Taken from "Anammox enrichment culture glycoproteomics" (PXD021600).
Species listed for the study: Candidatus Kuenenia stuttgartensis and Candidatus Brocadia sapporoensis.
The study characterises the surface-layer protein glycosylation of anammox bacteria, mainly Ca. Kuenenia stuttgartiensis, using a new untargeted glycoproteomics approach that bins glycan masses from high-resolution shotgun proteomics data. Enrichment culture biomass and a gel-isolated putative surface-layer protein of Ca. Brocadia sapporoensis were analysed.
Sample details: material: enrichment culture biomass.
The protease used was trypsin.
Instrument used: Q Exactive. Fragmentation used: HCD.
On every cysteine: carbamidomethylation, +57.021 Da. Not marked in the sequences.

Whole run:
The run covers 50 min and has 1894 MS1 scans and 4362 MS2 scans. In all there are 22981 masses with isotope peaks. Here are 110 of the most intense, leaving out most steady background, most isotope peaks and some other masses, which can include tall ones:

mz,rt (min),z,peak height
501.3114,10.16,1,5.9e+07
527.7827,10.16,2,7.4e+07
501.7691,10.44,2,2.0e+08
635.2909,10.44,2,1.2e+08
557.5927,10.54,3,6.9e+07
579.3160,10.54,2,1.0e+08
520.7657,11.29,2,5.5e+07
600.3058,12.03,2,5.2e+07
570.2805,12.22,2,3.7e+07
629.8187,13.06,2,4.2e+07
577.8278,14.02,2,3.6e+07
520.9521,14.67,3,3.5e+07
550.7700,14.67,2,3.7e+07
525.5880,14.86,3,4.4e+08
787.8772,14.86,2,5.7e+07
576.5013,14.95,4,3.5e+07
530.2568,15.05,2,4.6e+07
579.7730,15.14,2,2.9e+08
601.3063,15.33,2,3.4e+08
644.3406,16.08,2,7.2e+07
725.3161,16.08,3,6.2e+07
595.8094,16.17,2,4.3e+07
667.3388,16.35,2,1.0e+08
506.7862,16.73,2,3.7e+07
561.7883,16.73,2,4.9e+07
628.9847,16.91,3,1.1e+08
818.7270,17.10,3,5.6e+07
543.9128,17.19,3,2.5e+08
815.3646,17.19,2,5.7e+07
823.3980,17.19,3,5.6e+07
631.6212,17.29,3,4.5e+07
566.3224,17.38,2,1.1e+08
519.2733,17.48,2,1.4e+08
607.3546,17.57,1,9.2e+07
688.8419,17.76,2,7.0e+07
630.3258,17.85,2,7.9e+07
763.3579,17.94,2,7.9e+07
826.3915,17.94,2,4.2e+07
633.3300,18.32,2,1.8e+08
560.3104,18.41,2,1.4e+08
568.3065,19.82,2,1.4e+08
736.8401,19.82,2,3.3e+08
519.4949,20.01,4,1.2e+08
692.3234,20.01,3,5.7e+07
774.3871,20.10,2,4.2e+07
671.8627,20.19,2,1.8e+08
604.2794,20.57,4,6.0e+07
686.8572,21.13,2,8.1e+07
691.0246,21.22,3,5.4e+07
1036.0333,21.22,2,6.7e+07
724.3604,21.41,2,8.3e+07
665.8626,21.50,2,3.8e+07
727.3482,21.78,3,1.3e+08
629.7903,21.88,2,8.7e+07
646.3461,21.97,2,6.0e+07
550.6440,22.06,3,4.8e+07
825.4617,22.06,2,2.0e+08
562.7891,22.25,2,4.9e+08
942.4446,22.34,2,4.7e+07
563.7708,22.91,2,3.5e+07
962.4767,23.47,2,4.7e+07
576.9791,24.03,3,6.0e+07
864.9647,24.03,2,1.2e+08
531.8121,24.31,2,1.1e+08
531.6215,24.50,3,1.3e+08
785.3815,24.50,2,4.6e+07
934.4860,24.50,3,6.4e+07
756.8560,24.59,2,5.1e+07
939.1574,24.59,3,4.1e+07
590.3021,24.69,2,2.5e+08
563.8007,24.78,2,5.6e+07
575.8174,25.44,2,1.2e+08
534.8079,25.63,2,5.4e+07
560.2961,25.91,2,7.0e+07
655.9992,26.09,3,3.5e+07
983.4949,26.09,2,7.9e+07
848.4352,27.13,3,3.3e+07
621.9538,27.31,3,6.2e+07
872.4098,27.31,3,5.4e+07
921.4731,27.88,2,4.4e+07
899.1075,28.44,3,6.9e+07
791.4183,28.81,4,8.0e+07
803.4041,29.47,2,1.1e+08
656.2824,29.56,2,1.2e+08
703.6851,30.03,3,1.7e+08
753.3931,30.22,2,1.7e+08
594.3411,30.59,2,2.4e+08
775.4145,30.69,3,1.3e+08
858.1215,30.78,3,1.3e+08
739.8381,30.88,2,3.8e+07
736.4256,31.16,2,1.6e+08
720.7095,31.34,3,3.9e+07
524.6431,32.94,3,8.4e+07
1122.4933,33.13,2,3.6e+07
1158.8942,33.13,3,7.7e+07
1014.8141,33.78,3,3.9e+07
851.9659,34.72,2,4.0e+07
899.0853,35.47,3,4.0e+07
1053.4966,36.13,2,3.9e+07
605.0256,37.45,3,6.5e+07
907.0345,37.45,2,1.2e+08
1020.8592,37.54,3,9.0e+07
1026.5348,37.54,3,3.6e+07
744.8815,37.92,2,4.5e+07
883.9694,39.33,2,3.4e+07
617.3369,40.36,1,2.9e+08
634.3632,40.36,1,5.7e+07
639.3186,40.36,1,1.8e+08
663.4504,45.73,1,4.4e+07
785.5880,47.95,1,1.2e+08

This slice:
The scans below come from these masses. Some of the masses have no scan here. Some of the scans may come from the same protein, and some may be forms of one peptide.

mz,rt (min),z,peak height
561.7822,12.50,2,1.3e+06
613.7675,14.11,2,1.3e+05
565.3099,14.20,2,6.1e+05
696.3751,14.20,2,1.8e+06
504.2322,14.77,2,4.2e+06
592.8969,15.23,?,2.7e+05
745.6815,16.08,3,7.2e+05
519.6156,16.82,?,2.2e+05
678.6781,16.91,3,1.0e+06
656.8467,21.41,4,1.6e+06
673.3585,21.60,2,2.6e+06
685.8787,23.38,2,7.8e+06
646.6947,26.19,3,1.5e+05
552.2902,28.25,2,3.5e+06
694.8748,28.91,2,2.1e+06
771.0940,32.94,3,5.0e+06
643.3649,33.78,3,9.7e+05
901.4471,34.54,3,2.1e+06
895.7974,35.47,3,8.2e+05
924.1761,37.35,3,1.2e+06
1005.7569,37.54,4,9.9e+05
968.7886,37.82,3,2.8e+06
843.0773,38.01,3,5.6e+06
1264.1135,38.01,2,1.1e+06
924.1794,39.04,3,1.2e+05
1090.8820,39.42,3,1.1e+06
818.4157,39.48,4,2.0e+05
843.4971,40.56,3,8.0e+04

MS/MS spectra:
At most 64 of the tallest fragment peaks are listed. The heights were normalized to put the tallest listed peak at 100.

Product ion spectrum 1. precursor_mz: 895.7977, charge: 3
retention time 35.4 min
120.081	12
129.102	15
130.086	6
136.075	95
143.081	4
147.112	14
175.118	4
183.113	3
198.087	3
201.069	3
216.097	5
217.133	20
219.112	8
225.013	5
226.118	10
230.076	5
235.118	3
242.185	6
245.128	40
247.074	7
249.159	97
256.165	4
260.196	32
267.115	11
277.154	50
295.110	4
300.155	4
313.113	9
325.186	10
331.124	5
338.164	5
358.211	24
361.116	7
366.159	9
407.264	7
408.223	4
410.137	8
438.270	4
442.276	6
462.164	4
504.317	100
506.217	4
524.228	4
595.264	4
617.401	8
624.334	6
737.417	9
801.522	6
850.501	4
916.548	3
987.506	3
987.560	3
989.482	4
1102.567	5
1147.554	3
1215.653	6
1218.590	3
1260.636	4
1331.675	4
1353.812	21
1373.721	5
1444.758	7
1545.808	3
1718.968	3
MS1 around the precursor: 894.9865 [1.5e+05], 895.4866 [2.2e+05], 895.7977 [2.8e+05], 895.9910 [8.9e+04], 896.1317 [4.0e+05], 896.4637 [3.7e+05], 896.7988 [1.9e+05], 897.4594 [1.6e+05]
Best match: LYMDNTAGTPMHPQVIDAIIPFLK, probable
Protein: cysteine desulfurase (nifS, Q1PY52, Kuenenia stuttgartiensis)
Peak annotations:
147.112  y1
260.196  y2
407.264  y3
504.317  y4
617.401  y5
801.522  y7
916.548  y8
1353.812  y12
1718.968  y15
277.154  b2
129.102  y1-H2O
130.086  y1-NH3
242.185  y2-H2O
249.159  a2
198.087  int NT-H2O
216.097  int NT
217.133  int PF-CO
226.118  int PQ
230.076  int DN
235.118  int HP
245.128  int PF
247.074  int MD
267.115  int YM-CO
295.110  int YM
300.155  int IDA
313.113  int DNT-H2O
325.186  int PQV
331.124  int DNT
358.211  int IPF
361.116  int MDN
366.159  int PMH
410.137  int YMD
438.270  int PQVI
462.164  int MDNT
624.334  int PQVIDA
120.081  imm. F
136.075  imm. Y

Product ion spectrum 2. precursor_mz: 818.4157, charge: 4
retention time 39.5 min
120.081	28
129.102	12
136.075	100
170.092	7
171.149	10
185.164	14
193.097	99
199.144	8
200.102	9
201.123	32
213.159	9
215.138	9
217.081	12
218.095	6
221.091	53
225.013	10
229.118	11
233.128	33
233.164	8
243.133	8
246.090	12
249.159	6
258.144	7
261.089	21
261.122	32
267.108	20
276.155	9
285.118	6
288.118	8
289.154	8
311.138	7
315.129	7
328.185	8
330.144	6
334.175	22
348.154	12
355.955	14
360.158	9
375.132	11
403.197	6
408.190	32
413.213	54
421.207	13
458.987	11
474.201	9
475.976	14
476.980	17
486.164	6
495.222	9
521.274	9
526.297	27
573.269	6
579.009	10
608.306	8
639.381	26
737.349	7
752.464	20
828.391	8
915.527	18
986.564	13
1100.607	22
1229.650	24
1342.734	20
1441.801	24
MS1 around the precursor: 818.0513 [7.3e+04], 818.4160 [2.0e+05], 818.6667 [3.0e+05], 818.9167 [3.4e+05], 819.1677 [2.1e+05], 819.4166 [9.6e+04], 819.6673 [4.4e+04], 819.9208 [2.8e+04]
Best match: GYLSPYFITDAQNMEVVLENAYILIHEK, confident
Protein: Chaperonin GroEL (groEL, Q1PY41, Kuenenia stuttgartiensis)
Peak annotations:
276.155  y2
413.213  y3
526.297  y4
639.381  y5
752.464  y6
915.527  y7
986.564  y8
1100.607  y9
1229.650  y10
1342.734  y11
1441.801  y12
221.091  b2
334.175  b3
421.207  b4
828.391  b7
129.102  y1-H2O
258.144  y2-H2O
403.197  b4-H2O
193.097  a2
171.149  int VV-CO
185.164  int VL-CO
199.144  int VV
200.102  int AQ
201.123  int LS
213.159  int VL
215.138  int IT
217.081  int TD
218.095  int NM-CO
229.118  int EV
233.128  int PY-CO
243.133  int LE
246.090  int NM
261.089  int ME
261.122  int PY
267.108  int HE
288.118  int TDA
311.138  int YF
315.129  int DAQ
328.185  int EVV
330.144  int SPY-H2O
348.154  int SPY
360.158  int MEV
375.132  int NME
408.190  int PYF
474.201  int NMEV
495.222  int SPYF
521.274  int PYFI
737.349  int PYFITD
120.081  imm. F
136.075  imm. Y

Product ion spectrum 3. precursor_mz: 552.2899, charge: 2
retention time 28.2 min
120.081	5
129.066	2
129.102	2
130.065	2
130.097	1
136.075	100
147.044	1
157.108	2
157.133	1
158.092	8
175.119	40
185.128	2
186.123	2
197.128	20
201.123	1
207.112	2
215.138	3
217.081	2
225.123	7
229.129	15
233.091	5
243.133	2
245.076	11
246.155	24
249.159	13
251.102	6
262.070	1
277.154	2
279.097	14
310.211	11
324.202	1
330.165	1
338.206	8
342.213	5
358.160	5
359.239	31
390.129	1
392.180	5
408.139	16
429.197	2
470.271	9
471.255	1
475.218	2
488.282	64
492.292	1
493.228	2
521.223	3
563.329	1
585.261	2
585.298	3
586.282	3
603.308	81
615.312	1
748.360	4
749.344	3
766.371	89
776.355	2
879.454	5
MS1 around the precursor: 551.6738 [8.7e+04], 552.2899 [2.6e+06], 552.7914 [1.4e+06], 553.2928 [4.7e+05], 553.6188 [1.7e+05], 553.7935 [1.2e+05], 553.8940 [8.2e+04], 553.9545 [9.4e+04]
Best match: [Gln->pyro-Glu]-QLIYDEIAR, confident
Protein: Chaperonin GroEL (groEL, Q1PY41, Kuenenia stuttgartiensis)
Peak annotations:
175.119  y1
246.155  y2
359.239  y3
488.282  y4
603.308  y5
766.371  y6
879.454  y7
225.123  b2
338.206  b3
157.108  y1-H2O
158.092  y1-NH3
229.129  y2-NH3
342.213  y3-NH3
470.271  y4-H2O
471.255  y4-NH3
585.298  y5-H2O
586.282  y5-NH3
748.360  y6-H2O
749.344  y6-NH3
207.112  b2-H2O
197.128  a2
310.211  a3
157.133  int IA-CO
185.128  int IA
215.138  int EI-CO
217.081  int DE-CO
243.133  int EI
245.076  int DE
249.159  int IY-CO
251.102  int YD-CO
277.154  int IY
279.097  int YD
358.160  int DEI
390.129  int YDE-H2O
392.180  int IYD
408.139  int YDE
429.197  int DEIA
521.223  int IYDE
136.075  imm. Y

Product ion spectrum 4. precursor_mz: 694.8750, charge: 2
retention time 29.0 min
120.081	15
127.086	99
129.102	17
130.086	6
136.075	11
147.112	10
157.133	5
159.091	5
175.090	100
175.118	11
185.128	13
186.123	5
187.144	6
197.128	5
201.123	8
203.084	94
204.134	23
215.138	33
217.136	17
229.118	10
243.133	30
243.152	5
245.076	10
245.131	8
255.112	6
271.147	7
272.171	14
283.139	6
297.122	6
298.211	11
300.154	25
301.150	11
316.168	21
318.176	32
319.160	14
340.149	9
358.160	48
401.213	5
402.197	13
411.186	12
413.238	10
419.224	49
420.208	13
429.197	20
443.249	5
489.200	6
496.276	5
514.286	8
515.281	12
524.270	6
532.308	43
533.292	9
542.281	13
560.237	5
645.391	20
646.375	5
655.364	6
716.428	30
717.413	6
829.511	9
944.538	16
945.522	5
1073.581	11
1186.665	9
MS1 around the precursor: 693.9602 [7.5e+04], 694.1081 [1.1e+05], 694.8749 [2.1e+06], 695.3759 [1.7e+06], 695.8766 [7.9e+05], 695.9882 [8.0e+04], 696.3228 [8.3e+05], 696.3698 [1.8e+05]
Best match: AMLEDIAILTNGK, confident
Protein: Chaperonin GroEL (groEL, Q1PY41, Kuenenia stuttgartiensis)
Peak annotations:
147.112  y1
204.134  y2
318.176  y3
419.224  y4
532.308  y5
645.391  y6
716.428  y7
829.511  y8
944.538  y9
1073.581  y10
1186.665  y11
203.084  b2
316.168  b3
560.237  b5
129.102  y1-H2O
130.086  y1-NH3
186.123  y2-H2O
301.150  y3-NH3
401.213  y4-H2O
402.197  y4-NH3
515.281  y5-NH3
175.090  a2
157.133  int IA-CO
185.128  int IA
187.144  int LT-CO
197.128  int LT-H2O
201.123  int DI-CO
215.138  int LT
217.136  int ML-CO
229.118  int DI
243.133  int LE
245.076  int ED
245.131  int ML
298.211  int IAI
300.154  int DIA
340.149  int LED-H2O
358.160  int LED
413.238  int DIAI
429.197  int EDIA
489.200  int MLED

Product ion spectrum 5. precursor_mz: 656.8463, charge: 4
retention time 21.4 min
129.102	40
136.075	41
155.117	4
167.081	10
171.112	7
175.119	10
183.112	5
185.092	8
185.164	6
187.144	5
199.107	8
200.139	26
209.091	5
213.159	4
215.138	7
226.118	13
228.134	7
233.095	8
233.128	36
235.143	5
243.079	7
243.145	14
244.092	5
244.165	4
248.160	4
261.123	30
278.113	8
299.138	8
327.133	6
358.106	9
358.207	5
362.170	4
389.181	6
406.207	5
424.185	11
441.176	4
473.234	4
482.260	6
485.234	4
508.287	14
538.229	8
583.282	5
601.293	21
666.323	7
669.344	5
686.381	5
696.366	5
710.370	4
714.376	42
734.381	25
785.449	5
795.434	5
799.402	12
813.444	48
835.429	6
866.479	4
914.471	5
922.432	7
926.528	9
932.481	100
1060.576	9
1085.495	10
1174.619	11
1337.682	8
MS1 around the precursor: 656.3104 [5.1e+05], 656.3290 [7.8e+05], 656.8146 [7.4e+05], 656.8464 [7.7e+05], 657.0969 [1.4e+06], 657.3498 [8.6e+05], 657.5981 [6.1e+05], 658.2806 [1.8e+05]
Best match: KTGADGALVITPYYNKPTPEGLYR, confident
Protein: 4-hydroxy-tetrahydrodipicolinate synthase (dapA, Q1PYF4, Kuenenia stuttgartiensis)
Peak annotations:
175.119  y1
508.287  y4
734.381  y6
835.429  y7
932.481  y8
1060.576  y9
1174.619  y10
1337.682  y11
669.344  y11++
799.402  y13++
358.207  b4
473.234  b5
601.293  b7
714.376  b8
813.444  b9
926.528  b10
914.471  y8-H2O
583.282  b7-H2O
696.366  b8-H2O
795.434  b9-H2O
686.381  a8
785.449  a9
171.112  int GL
185.164  int LV-CO
187.144  int IT-CO
199.107  int TP
213.159  int LV
215.138  int IT
233.128  int PY-CO
243.145  int NK
244.092  int GAD
261.123  int PY
278.113  int YN
299.138  int YY-CO
327.133  int YY
362.170  int TPY
406.207  int YNK
424.185  int PYY
441.176  int YYN
538.229  int PYYN
666.323  int PYYNK
136.075  imm. Y

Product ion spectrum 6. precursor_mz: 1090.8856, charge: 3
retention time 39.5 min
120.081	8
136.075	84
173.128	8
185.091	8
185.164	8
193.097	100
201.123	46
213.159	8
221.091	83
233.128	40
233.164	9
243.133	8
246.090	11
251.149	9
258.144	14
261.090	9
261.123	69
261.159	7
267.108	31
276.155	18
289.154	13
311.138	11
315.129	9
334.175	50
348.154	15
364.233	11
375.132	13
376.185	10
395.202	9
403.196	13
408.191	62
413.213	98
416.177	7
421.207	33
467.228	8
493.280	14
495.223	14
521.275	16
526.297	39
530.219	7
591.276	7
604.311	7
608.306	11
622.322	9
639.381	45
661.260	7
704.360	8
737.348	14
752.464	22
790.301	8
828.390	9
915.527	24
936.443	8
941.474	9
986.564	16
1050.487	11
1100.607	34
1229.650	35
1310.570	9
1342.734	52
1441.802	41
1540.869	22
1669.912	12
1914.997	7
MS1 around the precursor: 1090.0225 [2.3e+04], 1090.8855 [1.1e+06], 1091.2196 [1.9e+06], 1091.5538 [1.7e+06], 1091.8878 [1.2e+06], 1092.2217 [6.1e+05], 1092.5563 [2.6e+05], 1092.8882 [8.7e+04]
Same neutral mass as scan 2, in a different charge state and at about the same time. Recurring here: scan 2's y5, y6, y7, y8, y9, y10, y11 and y12.
Best match: GYLSPYFITDAQNMEVVLENAYILIHEK, confident
Protein: Chaperonin GroEL (groEL, Q1PY41, Kuenenia stuttgartiensis)
Peak annotations:
276.155  y2
413.213  y3
526.297  y4
639.381  y5
752.464  y6
915.527  y7
986.564  y8
1100.607  y9
1229.650  y10
1342.734  y11
1441.802  y12
1540.869  y13
1669.912  y14
1914.997  y16
221.091  b2
334.175  b3
421.207  b4
828.390  b7
941.474  b8
258.144  y2-H2O
395.202  y3-H2O
403.196  b4-H2O
193.097  a2
173.128  int LS-CO
185.091  int SP
185.164  int VL-CO
201.123  int LS
213.159  int VL
233.128  int PY-CO
233.164  int FI-CO
243.133  int LE
246.090  int NM
251.149  int IH
261.090  int ME
261.123  int PY
261.159  int FI
267.108  int HE
311.138  int YF
315.129  int DAQ
348.154  int SPY
364.233  int LIH
375.132  int NME
408.191  int PYF
416.177  int TDAQ
495.223  int SPYF
521.275  int PYFI
622.322  int PYFIT
737.348  int PYFITD
120.081  imm. F
136.075  imm. Y

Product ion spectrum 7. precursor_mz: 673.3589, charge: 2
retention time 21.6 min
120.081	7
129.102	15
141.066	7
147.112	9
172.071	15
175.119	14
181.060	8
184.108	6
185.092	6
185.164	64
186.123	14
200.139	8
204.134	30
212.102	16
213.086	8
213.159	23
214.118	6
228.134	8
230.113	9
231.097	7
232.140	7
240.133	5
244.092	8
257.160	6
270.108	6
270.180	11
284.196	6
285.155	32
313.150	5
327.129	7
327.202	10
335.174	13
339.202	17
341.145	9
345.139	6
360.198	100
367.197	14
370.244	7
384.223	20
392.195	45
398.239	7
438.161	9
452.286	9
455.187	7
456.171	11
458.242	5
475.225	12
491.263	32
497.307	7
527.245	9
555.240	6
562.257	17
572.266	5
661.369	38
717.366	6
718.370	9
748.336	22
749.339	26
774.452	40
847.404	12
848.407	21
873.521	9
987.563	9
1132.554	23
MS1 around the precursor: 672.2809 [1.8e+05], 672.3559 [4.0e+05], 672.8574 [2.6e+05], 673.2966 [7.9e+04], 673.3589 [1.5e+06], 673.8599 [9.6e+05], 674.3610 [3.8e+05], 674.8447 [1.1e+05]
Best match: AGTENVIGIVGMGK, confident
Protein: cysteine desulfurase (nifS, Q1PY52, Kuenenia stuttgartiensis)
Peak annotations:
147.112  y1
204.134  y2
335.174  y3
392.195  y4
491.263  y5
661.369  y7
774.452  y8
873.521  y9
987.563  y10
230.113  b3
572.266  b6
129.102  y1-H2O
186.123  y2-H2O
212.102  b3-H2O
341.145  b4-H2O
455.187  b5-H2O
456.171  b5-NH3
555.240  b6-NH3
270.180  int VIG
284.196  int IGI
327.129  int TEN-H2O
327.202  int NVI
345.139  int TEN
384.223  int NVIG

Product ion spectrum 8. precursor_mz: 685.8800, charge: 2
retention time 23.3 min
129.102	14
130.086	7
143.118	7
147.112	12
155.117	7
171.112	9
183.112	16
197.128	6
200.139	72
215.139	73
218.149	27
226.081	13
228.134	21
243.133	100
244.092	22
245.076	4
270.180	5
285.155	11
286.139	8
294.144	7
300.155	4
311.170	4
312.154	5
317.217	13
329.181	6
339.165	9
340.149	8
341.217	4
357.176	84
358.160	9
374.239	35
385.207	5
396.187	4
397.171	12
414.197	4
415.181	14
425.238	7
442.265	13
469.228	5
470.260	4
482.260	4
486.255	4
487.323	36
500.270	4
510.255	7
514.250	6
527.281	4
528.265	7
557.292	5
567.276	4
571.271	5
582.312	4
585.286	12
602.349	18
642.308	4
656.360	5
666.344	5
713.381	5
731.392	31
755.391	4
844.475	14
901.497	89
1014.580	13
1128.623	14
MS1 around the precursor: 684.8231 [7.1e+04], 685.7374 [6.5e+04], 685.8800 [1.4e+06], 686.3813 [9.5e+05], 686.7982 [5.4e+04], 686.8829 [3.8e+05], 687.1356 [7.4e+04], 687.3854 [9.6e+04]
Best match: LENIGIEDLGVAK, confident
Protein: Chaperonin GroEL (groEL, Q1PY41, Kuenenia stuttgartiensis)
Peak annotations:
147.112  y1
218.149  y2
317.217  y3
374.239  y4
487.323  y5
602.349  y6
731.392  y7
844.475  y8
901.497  y9
1014.580  y10
1128.623  y11
243.133  b2
357.176  b3
470.260  b4
527.281  b5
129.102  y1-H2O
130.086  y1-NH3
200.139  y2-H2O
713.381  y7-H2O
339.165  b3-H2O
340.149  b3-NH3
510.255  b5-NH3
215.139  a2
329.181  a3
442.265  a4
143.118  int IG-CO
171.112  int IG
226.081  int EN-H2O
228.134  int NI
244.092  int EN
245.076  int ED
270.180  int LGV
285.155  int NIG
286.139  int DLG
300.155  int GIE
341.217  int LGVA
358.160  int IED
385.207  int DLGV
414.197  int ENIG
415.181  int GIED

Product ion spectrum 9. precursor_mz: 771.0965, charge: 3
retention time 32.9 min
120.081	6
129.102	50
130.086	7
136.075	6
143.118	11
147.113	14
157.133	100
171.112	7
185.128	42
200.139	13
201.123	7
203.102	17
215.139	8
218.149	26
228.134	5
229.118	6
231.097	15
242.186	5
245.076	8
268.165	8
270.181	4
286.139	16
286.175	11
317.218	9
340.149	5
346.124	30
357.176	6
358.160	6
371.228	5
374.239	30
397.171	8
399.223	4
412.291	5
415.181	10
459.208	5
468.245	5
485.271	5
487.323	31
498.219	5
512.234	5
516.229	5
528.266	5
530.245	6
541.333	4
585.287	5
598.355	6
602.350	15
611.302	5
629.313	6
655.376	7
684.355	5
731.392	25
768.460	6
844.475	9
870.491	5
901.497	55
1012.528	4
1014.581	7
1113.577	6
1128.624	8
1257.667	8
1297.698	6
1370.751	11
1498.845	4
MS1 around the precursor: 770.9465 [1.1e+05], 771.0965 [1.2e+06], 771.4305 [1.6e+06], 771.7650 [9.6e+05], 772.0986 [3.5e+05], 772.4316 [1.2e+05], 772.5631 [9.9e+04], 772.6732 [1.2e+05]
Against scan 8, this peptide measures about 940.52 Da heavier. Recurring here: that scan's y4, y5, y6, y7, y8, y9, y10 and y11. Shifted by that mass: that scan's b3 to 1297.698 (b12 here).
Best match: AITEDLGLKLENIGIEDLGVAK, confident
Protein: Chaperonin GroEL (groEL, Q1PY41, Kuenenia stuttgartiensis)
Peak annotations:
147.113  y1
218.149  y2
317.218  y3
374.239  y4
487.323  y5
602.350  y6
731.392  y7
844.475  y8
901.497  y9
1014.581  y10
1128.624  y11
1257.667  y12
1370.751  y13
1498.845  y14
185.128  b2
286.175  b3
530.245  b5
1297.698  b12
129.102  y1-H2O
130.086  y1-NH3
200.139  y2-H2O
201.123  y2-NH3
268.165  b3-H2O
512.234  b5-H2O
157.133  a2
143.118  int LG-CO
171.112  int LG
203.102  int TE-CO
215.139  int IT
228.134  int NI
229.118  int DL
231.097  int TE
242.186  int LK
245.076  int ED
270.181  int LGV
286.139  int DLG
340.149  int EDL-H2O
346.124  int TED
357.176  int LEN
358.160  int EDL
371.228  int KLE
399.223  int DLGL
412.291  int LGLK
415.181  int EDLG
459.208  int ITED
485.271  int KLEN

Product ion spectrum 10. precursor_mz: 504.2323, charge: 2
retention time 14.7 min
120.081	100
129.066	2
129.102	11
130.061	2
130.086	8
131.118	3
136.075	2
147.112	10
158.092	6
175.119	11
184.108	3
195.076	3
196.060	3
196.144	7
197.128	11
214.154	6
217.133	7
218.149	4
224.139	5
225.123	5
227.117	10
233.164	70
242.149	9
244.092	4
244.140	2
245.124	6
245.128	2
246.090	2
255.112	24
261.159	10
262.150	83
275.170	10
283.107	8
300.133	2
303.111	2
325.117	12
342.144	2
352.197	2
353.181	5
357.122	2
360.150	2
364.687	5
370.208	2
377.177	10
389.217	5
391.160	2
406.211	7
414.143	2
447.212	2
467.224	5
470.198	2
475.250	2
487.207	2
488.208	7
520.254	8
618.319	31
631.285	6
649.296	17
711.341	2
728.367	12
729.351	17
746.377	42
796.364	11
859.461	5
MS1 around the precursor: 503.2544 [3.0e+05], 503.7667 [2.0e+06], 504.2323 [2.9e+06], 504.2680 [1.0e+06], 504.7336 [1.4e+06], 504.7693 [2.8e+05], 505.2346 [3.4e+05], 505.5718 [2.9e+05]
Best match: NPFENMGAK, confident
Protein: Chaperonin GroEL (groEL, Q1PY41, Kuenenia stuttgartiensis)
Peak annotations:
147.112  y1
218.149  y2
275.170  y3
406.211  y4
520.254  y5
649.296  y6
796.364  y7
447.212  y8++
488.208  b4
129.102  y1-H2O
130.086  y1-NH3
631.285  y6-H2O
195.076  b2-NH3
342.144  b3-NH3
470.198  b4-H2O
184.108  a2
303.111  int NMG
391.160  int FEN
120.081  imm. F

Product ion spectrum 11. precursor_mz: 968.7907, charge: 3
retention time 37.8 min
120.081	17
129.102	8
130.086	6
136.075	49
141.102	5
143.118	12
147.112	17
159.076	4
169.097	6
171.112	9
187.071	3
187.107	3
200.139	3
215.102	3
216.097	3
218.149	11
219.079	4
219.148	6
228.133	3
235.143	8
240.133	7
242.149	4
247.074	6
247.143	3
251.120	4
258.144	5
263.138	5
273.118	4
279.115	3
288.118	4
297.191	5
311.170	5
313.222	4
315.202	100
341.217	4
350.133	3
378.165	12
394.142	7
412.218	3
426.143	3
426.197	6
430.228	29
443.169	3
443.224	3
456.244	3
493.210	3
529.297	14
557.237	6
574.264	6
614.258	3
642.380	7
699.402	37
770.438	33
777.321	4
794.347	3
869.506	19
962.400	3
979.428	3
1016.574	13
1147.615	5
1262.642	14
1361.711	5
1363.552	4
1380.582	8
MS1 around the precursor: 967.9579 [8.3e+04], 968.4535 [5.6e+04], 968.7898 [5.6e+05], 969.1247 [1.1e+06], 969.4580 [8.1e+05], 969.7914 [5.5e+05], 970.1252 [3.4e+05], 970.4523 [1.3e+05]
Best match: GLSANMGYNANTGEYVDMFVAGIVDPAK, confident
Protein: Chaperonin GroEL (groEL, Q1PY41, Kuenenia stuttgartiensis)
Peak annotations:
147.112  y1
218.149  y2
315.202  y3
430.228  y4
529.297  y5
642.380  y6
699.402  y7
770.438  y8
869.506  y9
1016.574  y10
1147.615  y11
1262.642  y12
1361.711  y13
171.112  b2
258.144  b3
443.224  b5
574.264  b6
794.347  b8
979.428  b10
1380.582  b14
129.102  y1-H2O
130.086  y1-NH3
200.139  y2-H2O
297.191  y3-H2O
412.218  y4-H2O
240.133  b3-H2O
311.170  b4-H2O
426.197  b5-NH3
557.237  b6-NH3
614.258  b7-NH3
777.321  b8-NH3
962.400  b10-NH3
1363.552  b14-NH3
143.118  a2
141.102  int PA-CO
159.076  int SA
169.097  int PA
187.071  int GE
187.107  int VD-CO
215.102  int VD
216.097  int NT
219.079  int DM-CO
219.148  int FV-CO
228.133  int VAG
235.143  int YV-CO
242.149  int AGI
247.074  int DM
247.143  int FV
251.120  int MF-CO
263.138  int YV
273.118  int SAN
279.115  int MF
288.118  int TGE
341.217  int VAGI
350.133  int GEY
378.165  int YVD
394.142  int DMF
493.210  int VDMF
120.081  imm. F
136.075  imm. Y

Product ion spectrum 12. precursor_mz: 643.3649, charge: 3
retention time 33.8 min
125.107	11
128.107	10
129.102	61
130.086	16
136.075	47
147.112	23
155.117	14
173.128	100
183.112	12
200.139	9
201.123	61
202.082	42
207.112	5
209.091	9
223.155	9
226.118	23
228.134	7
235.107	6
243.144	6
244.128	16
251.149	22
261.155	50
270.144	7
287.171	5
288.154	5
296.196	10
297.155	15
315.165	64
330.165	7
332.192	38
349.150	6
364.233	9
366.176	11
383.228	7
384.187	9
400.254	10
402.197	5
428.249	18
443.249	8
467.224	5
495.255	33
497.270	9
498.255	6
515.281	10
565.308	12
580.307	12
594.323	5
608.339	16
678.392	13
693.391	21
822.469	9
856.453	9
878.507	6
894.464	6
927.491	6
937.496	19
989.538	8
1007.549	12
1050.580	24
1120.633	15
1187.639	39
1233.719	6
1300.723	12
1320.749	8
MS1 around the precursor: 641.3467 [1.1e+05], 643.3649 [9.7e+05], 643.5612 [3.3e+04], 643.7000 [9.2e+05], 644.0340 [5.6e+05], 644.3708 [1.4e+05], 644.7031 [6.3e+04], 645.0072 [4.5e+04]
Best match: LSISNLIHLDTLLYANK, confident
Protein: Uncharacterized protein (kuste2403, Q1Q6E5, Kuenenia stuttgartiensis)
Peak annotations:
147.112  y1
261.155  y2
332.192  y3
495.255  y4
608.339  y5
822.469  y7
937.496  y8
1050.580  y9
1187.639  y10
594.323  y10++
1300.723  y11
201.123  b2
515.281  b5
878.507  b8
1320.749  b12
129.102  y1-H2O
130.086  y1-NH3
243.144  y2-H2O
244.128  y2-NH3
315.165  y3-NH3
183.112  b2-H2O
296.196  b3-H2O
383.228  b4-H2O
497.270  b5-H2O
498.255  b5-NH3
173.128  a2
200.139  int NL-CO
202.082  int SN
207.112  int YA-CO
223.155  int IH-CO
228.134  int NL
235.107  int YA
251.149  int IH
270.144  int SIS-H2O
288.154  int SIS
330.165  int LDT
349.150  int YAN
364.233  int LIH
366.176  int HLD
402.197  int SISN
428.249  int ISNL
443.249  int LDTL
467.224  int HLDT
136.075  imm. Y

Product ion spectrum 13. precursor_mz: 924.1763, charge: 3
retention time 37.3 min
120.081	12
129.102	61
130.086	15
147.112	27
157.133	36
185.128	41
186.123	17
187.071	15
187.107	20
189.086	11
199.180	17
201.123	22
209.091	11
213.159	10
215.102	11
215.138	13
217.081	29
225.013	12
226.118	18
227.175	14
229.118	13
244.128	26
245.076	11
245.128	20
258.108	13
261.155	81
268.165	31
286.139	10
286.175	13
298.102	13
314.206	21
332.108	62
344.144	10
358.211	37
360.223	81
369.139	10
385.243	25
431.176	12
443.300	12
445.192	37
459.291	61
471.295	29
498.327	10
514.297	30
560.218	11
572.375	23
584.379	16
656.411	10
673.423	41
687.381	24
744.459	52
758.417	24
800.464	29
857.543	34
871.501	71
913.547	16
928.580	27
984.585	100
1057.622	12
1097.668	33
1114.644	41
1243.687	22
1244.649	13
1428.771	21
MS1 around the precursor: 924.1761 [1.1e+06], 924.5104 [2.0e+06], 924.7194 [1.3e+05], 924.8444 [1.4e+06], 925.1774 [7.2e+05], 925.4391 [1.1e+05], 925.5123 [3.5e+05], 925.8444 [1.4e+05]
Best match: IAGSGKPFLIISEDVEGEALATLVVNK, confident
Protein: Chaperonin GroEL (groEL, Q1PY41, Kuenenia stuttgartiensis)
Peak annotations:
147.112  y1
261.155  y2
360.223  y3
459.291  y4
572.375  y5
673.423  y6
744.459  y7
857.543  y8
928.580  y9
1057.622  y10
1114.644  y11
1243.687  y12
185.128  b2
514.297  b6
758.417  b8
871.501  b9
984.585  b10
1097.668  b11
1428.771  b14
129.102  y1-H2O
130.086  y1-NH3
244.128  y2-NH3
157.133  a2
186.123  int GK
187.071  int EG
187.107  int DV-CO
189.086  int SE-CO
199.180  int LI-CO
201.123  int IS
213.159  int LV
215.102  int DV
215.138  int TL
217.081  int SE
227.175  int LI
229.118  int VE
245.076  int ED
245.128  int PF
258.108  int GEA
268.165  int LAT-H2O
286.139  int VEG
286.175  int LAT
314.206  int IIS
332.108  int SED
344.144  int EDV
358.211  int PFL
385.243  int ATLV
431.176  int SEDV
445.192  int ISED
471.295  int PFLI
584.379  int PFLII
120.081  imm. F

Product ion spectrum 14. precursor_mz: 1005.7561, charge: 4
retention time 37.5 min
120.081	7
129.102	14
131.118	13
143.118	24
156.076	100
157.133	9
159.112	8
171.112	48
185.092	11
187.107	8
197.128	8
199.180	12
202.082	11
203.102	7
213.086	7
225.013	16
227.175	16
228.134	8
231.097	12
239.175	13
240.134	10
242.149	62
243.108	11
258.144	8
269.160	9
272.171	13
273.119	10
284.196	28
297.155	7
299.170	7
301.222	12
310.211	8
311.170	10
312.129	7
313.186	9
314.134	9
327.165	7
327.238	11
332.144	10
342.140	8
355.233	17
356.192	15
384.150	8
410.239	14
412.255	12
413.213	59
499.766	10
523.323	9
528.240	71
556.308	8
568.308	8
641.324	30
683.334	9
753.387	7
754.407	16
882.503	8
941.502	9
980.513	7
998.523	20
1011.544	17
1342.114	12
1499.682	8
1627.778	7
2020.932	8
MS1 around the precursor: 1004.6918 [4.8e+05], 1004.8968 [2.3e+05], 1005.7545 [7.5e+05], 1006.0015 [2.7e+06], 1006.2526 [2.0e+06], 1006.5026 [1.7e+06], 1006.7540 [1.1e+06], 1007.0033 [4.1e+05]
Best match: VALQNSASVAGLLLTTETMVTEYKEDEDEKIIN[Deamidated]GSIH, confident
Protein: Chaperonin GroEL (groEL, Q1PY41, Kuenenia stuttgartiensis)
Peak annotations:
156.076  y1
269.160  y2
356.192  y3
413.213  y4
528.240  y5
641.324  y6
754.407  y7
882.503  y8
1011.544  y9
1499.682  y13
1627.778  y14
2020.932  y17
1342.114  y23++
171.112  b2
284.196  b3
412.255  b4
941.502  b10
998.523  b11
753.387  b8-H2O
980.513  b11-H2O
143.118  a2
159.112  int SV-CO
185.092  int TT-H2O
187.107  int SV
199.180  int LL-CO
202.082  int NS
203.102  int TT
213.086  int TE-H2O
227.175  int LL
228.134  int VAG
231.097  int TE
240.134  int KE-H2O
242.149  int LQ
243.108  int QN
258.144  int KE
273.119  int NSA
313.186  int ALQ
314.134  int TTE-H2O
332.144  int TTE
355.233  int AGLL

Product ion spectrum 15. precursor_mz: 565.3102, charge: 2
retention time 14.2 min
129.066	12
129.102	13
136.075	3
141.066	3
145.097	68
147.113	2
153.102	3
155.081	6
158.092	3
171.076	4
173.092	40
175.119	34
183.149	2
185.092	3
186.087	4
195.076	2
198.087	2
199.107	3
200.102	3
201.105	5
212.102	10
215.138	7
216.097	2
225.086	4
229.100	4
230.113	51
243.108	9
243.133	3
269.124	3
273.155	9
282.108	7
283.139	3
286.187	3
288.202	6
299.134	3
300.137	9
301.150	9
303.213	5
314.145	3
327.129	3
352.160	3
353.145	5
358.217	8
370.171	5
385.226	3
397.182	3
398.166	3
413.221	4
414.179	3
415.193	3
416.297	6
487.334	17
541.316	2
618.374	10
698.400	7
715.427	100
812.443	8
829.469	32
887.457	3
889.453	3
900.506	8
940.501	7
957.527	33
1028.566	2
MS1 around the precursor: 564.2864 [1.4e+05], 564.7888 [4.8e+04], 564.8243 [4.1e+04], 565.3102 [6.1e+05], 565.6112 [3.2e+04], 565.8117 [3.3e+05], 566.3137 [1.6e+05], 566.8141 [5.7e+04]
Best match: TAGANPMALKR, confident
Protein: Chaperonin GroEL (groEL, Q1PY41, Kuenenia stuttgartiensis)
Peak annotations:
175.119  y1
303.213  y2
416.297  y3
487.334  y4
618.374  y5
715.427  y6
358.217  y6++
829.469  y7
900.506  y8
957.527  y9
1028.566  y10
173.092  b2
230.113  b3
301.150  b4
415.193  b5
158.092  y1-NH3
286.187  y2-NH3
698.400  y6-NH3
812.443  y7-NH3
940.501  y9-NH3
155.081  b2-H2O
212.102  b3-H2O
283.139  b4-H2O
397.182  b5-H2O
398.166  b5-NH3
145.097  a2
273.155  a4
129.066  int AG
186.087  int AN
200.102  int AGA
201.105  int PM-CO
229.100  int PM
243.108  int GAN
300.137  int PMA
314.145  int AGAN
413.221  int PMAL
414.179  int ANPM
541.316  int PMALK

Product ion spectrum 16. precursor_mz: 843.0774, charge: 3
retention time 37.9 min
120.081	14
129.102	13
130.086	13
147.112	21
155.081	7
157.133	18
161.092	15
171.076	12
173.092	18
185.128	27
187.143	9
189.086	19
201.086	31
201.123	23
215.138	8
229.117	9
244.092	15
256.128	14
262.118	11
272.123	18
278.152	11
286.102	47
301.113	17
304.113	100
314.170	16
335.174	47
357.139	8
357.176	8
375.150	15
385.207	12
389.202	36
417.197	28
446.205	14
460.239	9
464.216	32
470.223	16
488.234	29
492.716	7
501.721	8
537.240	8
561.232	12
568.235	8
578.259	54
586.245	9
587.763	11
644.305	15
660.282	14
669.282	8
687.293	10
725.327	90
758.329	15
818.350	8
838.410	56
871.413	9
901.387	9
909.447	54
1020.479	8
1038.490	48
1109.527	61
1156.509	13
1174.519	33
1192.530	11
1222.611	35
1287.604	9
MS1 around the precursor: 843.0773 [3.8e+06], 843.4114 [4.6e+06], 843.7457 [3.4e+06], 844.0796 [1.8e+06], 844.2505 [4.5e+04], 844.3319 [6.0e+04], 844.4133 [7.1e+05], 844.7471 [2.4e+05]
Best match: TSDIAGDGTTTATILAEAIFNEGMK, confident
Protein: Chaperonin GroEL (groEL, Q1PY41, Kuenenia stuttgartiensis)
Peak annotations:
147.112  y1
278.152  y2
335.174  y3
464.216  y4
578.259  y5
725.327  y6
838.410  y7
909.447  y8
1038.490  y9
1109.527  y10
1222.611  y11
189.086  b2
304.113  b3
417.197  b4
488.234  b5
660.282  b7
818.350  b9
1192.530  b13
129.102  y1-H2O
130.086  y1-NH3
446.205  y4-H2O
561.232  y5-NH3
1020.479  y9-H2O
171.076  b2-H2O
286.102  b3-H2O
470.223  b5-H2O
901.387  b10-H2O
1174.519  b13-H2O
1287.604  b14-H2O
161.092  a2
389.202  a4
460.239  a5
155.081  int TA-H2O
157.133  int IA-CO
173.092  int TA
185.128  int IA
187.143  int TI-CO
201.086  int AE
201.123  int DI-CO
215.138  int TI
229.117  int DI
244.092  int NE
262.118  int FN
272.123  int AEA
301.113  int NEG
314.170  int LAE
357.176  int DIAG
375.150  int DGTT
385.207  int LAEA
120.081  imm. F

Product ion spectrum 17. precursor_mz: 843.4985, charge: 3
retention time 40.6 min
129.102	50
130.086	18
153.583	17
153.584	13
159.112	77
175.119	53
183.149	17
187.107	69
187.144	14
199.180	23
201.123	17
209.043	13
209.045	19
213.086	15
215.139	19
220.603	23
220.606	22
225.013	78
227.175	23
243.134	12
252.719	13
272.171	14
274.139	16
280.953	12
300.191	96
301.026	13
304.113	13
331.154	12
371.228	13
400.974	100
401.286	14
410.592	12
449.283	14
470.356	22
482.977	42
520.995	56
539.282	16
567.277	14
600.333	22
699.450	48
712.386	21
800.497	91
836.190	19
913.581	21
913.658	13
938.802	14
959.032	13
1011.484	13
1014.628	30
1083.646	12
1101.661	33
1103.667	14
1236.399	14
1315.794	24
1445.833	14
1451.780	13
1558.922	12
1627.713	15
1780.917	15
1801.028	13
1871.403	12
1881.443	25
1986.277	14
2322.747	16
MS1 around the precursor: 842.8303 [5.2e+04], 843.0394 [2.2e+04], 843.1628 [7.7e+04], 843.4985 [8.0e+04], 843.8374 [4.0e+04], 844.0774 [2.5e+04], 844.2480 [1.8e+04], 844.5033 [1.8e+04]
Best match: SVLLSPITGTIETISTITGQILLR via the M+2 peak, probable
Protein: RnfC Barrel sandwich hybrid domain-containing protein (KsCSTR_15400, Q1Q1L4, Kuenenia stuttgartiensis)
Peak annotations:
175.119  y1
401.286  y3
699.450  y6
800.497  y7
913.581  y8
1014.628  y9
1101.661  y10
1315.794  y12
187.107  b2
300.191  b3
1083.646  y10-H2O
159.112  a2

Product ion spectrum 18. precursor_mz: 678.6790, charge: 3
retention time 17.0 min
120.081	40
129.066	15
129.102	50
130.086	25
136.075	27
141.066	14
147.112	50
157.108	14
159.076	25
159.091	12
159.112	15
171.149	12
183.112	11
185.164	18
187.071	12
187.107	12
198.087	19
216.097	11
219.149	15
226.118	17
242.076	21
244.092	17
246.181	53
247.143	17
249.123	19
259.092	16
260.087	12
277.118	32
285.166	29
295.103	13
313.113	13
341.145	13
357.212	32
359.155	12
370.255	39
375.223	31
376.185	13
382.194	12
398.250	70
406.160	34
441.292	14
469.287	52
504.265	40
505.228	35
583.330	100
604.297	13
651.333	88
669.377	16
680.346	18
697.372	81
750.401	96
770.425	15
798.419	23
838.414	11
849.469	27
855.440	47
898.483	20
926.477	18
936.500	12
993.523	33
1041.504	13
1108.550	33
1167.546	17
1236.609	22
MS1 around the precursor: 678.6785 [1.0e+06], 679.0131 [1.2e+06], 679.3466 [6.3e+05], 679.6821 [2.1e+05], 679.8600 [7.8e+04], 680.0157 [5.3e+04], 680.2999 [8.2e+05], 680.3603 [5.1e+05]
Best match: RQIANNTGADGSVVFEEVK, confident
Protein: Chaperonin GroEL (groEL, Q1PY41, Kuenenia stuttgartiensis)
Peak annotations:
147.112  y1
246.181  y2
375.223  y3
504.265  y4
651.333  y5
750.401  y6
849.469  y7
936.500  y8
993.523  y9
1108.550  y10
1236.609  y12
285.166  b2
398.250  b3
469.287  b4
583.330  b5
697.372  b6
798.419  b7
855.440  b8
926.477  b9
1041.504  b10
129.102  y1-H2O
130.086  y1-NH3
357.212  y3-H2O
680.346  b6-NH3
838.414  b8-NH3
1167.546  b12-H2O
370.255  a3
441.292  a4
669.377  a6
770.425  a7
898.483  a9
129.066  int GA
141.066  int TG-H2O
159.076  int TG
159.112  int SV-CO
187.071  int AD
187.107  int SV
198.087  int NT-H2O
216.097  int NT
219.149  int VF-CO
242.076  int DGS-H2O
244.092  int GAD
247.143  int VF
249.123  int FE-CO
259.092  int EE
260.087  int DGS
277.118  int FE
359.155  int DGSV
376.185  int VFE
406.160  int FEE
505.228  int VFEE
120.081  imm. F

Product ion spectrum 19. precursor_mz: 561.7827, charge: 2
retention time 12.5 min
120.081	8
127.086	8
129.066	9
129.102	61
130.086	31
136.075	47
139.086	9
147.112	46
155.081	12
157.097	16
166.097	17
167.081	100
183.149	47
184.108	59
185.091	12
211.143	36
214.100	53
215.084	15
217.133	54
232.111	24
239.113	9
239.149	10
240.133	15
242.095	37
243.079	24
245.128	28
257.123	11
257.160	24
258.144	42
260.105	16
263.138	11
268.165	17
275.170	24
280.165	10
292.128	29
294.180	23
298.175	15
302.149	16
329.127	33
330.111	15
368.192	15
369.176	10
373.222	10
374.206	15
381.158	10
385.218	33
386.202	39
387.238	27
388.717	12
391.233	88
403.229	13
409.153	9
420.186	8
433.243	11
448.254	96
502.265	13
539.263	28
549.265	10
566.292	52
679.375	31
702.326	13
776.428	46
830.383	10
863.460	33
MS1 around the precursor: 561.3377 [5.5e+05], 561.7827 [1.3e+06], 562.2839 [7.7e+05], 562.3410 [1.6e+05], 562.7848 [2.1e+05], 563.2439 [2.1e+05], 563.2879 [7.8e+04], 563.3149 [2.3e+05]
Best match: QMSPLYQQK, confident
Protein: cysteine desulfurase (nifS, Q1PY52, Kuenenia stuttgartiensis)
Peak annotations:
147.112  y1
275.170  y2
403.229  y3
566.292  y4
679.375  y5
776.428  y6
388.717  y6++
863.460  y7
260.105  b2
129.102  y1-H2O
130.086  y1-NH3
257.160  y2-H2O
258.144  y2-NH3
385.218  y3-H2O
386.202  y3-NH3
549.265  y4-NH3
242.095  b2-H2O
243.079  b2-NH3
329.127  b3-H2O
330.111  b3-NH3
539.263  b5-H2O
702.326  b6-H2O
830.383  b7-H2O
232.111  a2
280.165  int SPL-H2O
298.175  int SPL
374.206  int PLY
420.186  int YQQ
502.265  int PLYQ
136.075  imm. Y

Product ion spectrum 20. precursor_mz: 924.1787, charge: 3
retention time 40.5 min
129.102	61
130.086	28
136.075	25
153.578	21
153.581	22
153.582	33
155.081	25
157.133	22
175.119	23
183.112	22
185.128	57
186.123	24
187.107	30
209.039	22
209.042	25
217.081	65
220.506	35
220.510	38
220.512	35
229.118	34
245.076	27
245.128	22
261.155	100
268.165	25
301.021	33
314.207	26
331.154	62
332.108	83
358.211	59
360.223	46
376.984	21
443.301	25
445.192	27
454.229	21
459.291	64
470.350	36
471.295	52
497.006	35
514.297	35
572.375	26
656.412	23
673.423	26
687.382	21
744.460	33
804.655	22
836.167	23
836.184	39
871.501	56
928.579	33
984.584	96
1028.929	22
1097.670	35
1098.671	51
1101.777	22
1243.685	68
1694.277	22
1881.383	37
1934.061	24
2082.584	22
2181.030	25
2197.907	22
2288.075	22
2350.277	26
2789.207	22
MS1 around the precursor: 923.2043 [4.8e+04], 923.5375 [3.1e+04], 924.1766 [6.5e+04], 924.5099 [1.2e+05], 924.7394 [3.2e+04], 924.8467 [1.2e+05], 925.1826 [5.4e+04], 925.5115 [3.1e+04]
Same precursor as scan 13, but 3 min later. Recurring here: that scan's y2, y3, y4, y5, y6, y7, y9 and y12.
Best match: IAGSGKPFLIISEDVEGEALATLVVNK, confident
Protein: Chaperonin GroEL (groEL, Q1PY41, Kuenenia stuttgartiensis)
Peak annotations:
261.155  y2
360.223  y3
459.291  y4
572.375  y5
673.423  y6
744.460  y7
928.579  y9
1243.685  y12
185.128  b2
514.297  b6
871.501  b9
984.584  b10
1097.670  b11
129.102  y1-H2O
130.086  y1-NH3
157.133  a2
314.207  int IIS
332.108  int SED
358.211  int PFL
445.192  int ISED
471.295  int PFLI

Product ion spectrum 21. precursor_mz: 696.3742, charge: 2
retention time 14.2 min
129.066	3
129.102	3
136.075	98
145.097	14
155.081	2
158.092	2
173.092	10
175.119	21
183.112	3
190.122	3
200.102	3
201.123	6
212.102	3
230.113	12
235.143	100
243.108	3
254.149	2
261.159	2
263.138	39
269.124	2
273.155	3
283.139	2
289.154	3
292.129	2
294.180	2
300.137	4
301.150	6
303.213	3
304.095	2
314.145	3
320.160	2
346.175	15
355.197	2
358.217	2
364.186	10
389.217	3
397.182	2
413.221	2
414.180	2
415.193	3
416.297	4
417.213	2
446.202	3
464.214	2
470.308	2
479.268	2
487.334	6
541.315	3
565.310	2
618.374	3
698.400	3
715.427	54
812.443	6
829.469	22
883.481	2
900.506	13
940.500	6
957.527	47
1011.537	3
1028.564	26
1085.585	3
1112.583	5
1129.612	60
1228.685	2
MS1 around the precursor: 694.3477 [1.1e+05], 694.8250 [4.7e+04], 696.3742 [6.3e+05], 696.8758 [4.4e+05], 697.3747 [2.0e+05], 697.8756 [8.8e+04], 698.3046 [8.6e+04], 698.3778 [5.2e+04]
Against scan 15, the neutral mass is about 262.13 Da heavier. The two peak together, so the shorter may have broken off the longer in the ion source. Shared peaks include that scan's y4, y5, y6, y6++, y7, y8, y9 and y10.
Best match: YVTAGANPMALKR, confident
Protein: Chaperonin GroEL (groEL, Q1PY41, Kuenenia stuttgartiensis)
Peak annotations:
175.119  y1
303.213  y2
416.297  y3
487.334  y4
618.374  y5
715.427  y6
358.217  y6++
829.469  y7
900.506  y8
957.527  y9
479.268  y9++
1028.564  y10
1129.612  y11
565.310  y11++
1228.685  y12
263.138  b2
364.186  b3
158.092  y1-NH3
470.308  y4-NH3
698.400  y6-NH3
812.443  y7-NH3
883.481  y8-NH3
940.500  y9-NH3
1011.537  y10-NH3
1112.583  y11-NH3
346.175  b3-H2O
417.213  b4-H2O
235.143  a2
129.066  int AG
145.097  int TA-CO
155.081  int TA-H2O
173.092  int TA
183.112  int VT-H2O
200.102  int AGA
201.123  int VT
212.102  int NP
230.113  int TAG
243.108  int GAN
283.139  int ANP
300.137  int PMA
301.150  int TAGA
314.145  int AGAN
413.221  int PMAL
414.180  int ANPM
541.315  int PMALK
136.075  imm. Y

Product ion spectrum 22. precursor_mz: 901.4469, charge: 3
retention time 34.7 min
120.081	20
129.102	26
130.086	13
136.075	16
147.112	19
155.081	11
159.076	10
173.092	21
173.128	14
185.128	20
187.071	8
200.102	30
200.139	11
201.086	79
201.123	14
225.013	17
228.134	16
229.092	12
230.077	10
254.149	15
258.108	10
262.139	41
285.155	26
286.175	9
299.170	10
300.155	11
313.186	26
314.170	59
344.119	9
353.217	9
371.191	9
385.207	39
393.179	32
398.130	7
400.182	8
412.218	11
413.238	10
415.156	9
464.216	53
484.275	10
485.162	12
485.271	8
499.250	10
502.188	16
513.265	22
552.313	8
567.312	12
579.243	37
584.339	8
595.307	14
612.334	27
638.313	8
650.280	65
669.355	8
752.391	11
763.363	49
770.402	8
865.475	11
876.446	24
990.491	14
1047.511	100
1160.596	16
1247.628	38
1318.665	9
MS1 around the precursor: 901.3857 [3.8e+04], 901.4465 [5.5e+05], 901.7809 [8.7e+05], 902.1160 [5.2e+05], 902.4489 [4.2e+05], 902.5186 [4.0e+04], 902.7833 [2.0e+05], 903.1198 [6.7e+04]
Best match: AEIAQVGTISANNDASIGNLLADAMDK, confident
Protein: Chaperonin GroEL (groEL, Q1PY41, Kuenenia stuttgartiensis)
Peak annotations:
147.112  y1
262.139  y2
393.179  y3
464.216  y4
579.243  y5
650.280  y6
763.363  y7
876.446  y8
990.491  y9
1047.511  y10
1160.596  y11
1247.628  y12
1318.665  y13
201.086  b2
314.170  b3
385.207  b4
513.265  b5
612.334  b6
669.355  b7
770.402  b8
129.102  y1-H2O
130.086  y1-NH3
595.307  b6-NH3
752.391  b8-H2O
865.475  b9-H2O
173.092  a2
286.175  a3
485.271  a5
584.339  a6
159.076  int GT
173.128  int IS-CO
185.128  int IA
187.071  int DA
200.102  int AQ
200.139  int QV-CO
201.123  int IS
228.134  int QV
229.092  int NN
230.077  int ND
258.108  int ADA
285.155  int QVG
299.170  int AQV
300.155  int LAD
313.186  int IAQ
344.119  int NND
371.191  int LADA
413.238  int LLAD
415.156  int ANND

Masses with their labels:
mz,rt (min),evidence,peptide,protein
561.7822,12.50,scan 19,QMSPLYQQK,nifS
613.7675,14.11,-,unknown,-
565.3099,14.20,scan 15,TAGANPMALKR,groEL
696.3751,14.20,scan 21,YVTAGANPMALKR,groEL
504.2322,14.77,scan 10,NPFENMGAK,groEL
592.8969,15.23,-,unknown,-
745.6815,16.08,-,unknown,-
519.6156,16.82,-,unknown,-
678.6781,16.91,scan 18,RQIANNTGADGSVVFEEVK,groEL
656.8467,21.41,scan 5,KTGADGALVITPYYNKPTPEGLYR,dapA
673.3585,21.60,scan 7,AGTENVIGIVGMGK,nifS
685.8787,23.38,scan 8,LENIGIEDLGVAK,groEL
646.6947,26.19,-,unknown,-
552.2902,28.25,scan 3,[Gln->pyro-Glu]-QLIYDEIAR,groEL
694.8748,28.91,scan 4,AMLEDIAILTNGK,groEL
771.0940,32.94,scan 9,AITEDLGLKLENIGIEDLGVAK,groEL
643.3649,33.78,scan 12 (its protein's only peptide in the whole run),LSISNLIHLDTLLYANK,Uncharacterized protein (Q1Q6E5) (rests on one peptide)
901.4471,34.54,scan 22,AEIAQVGTISANNDASIGNLLADAMDK,groEL
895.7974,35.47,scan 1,LYMDNTAGTPMHPQVIDAIIPFLK,nifS
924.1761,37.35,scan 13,IAGSGKPFLIISEDVEGEALATLVVNK,groEL
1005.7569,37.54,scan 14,VALQNSASVAGLLLTTETMVTEYKEDEDEKIIN[Deamidated]GSIH,groEL
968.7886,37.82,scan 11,GLSANMGYNANTGEYVDMFVAGIVDPAK,groEL
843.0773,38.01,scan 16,TSDIAGDGTTTATILAEAIFNEGMK,groEL
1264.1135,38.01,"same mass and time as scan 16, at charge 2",TSDIAGDGTTTATILAEAIFNEGMK,groEL
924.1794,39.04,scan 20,IAGSGKPFLIISEDVEGEALATLVVNK,groEL
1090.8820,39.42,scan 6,GYLSPYFITDAQNMEVVLENAYILIHEK,groEL
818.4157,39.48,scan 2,GYLSPYFITDAQNMEVVLENAYILIHEK,groEL
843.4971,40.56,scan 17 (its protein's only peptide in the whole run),SVLLSPITGTIETISTITGQILLR via the M+2 peak,RnfC Barrel sandwich hybrid domain-containing protein (Q1Q1L4) (rests on one peptide)

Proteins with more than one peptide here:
- Scans 1, 7 and 19: 3 peptides of cysteine desulfurase (nifS, Q1PY52, Kuenenia stuttgartiensis). These scans cover residues 4-27, 235-248 and 379-387 of its 387 residues.
- Scans 2, 3, 4, 6, 8, 9, 10, 11, 13, 14, 15, 16, 18, 20, 21 and 22: 14 peptides of Chaperonin GroEL (groEL, Q1PY41, Kuenenia stuttgartiensis). These scans cover residues 5-13, 64-72, 81-118, 142-168, 198-225, 240-266, 287-321, 453-499 and 503-539 of its 539 residues.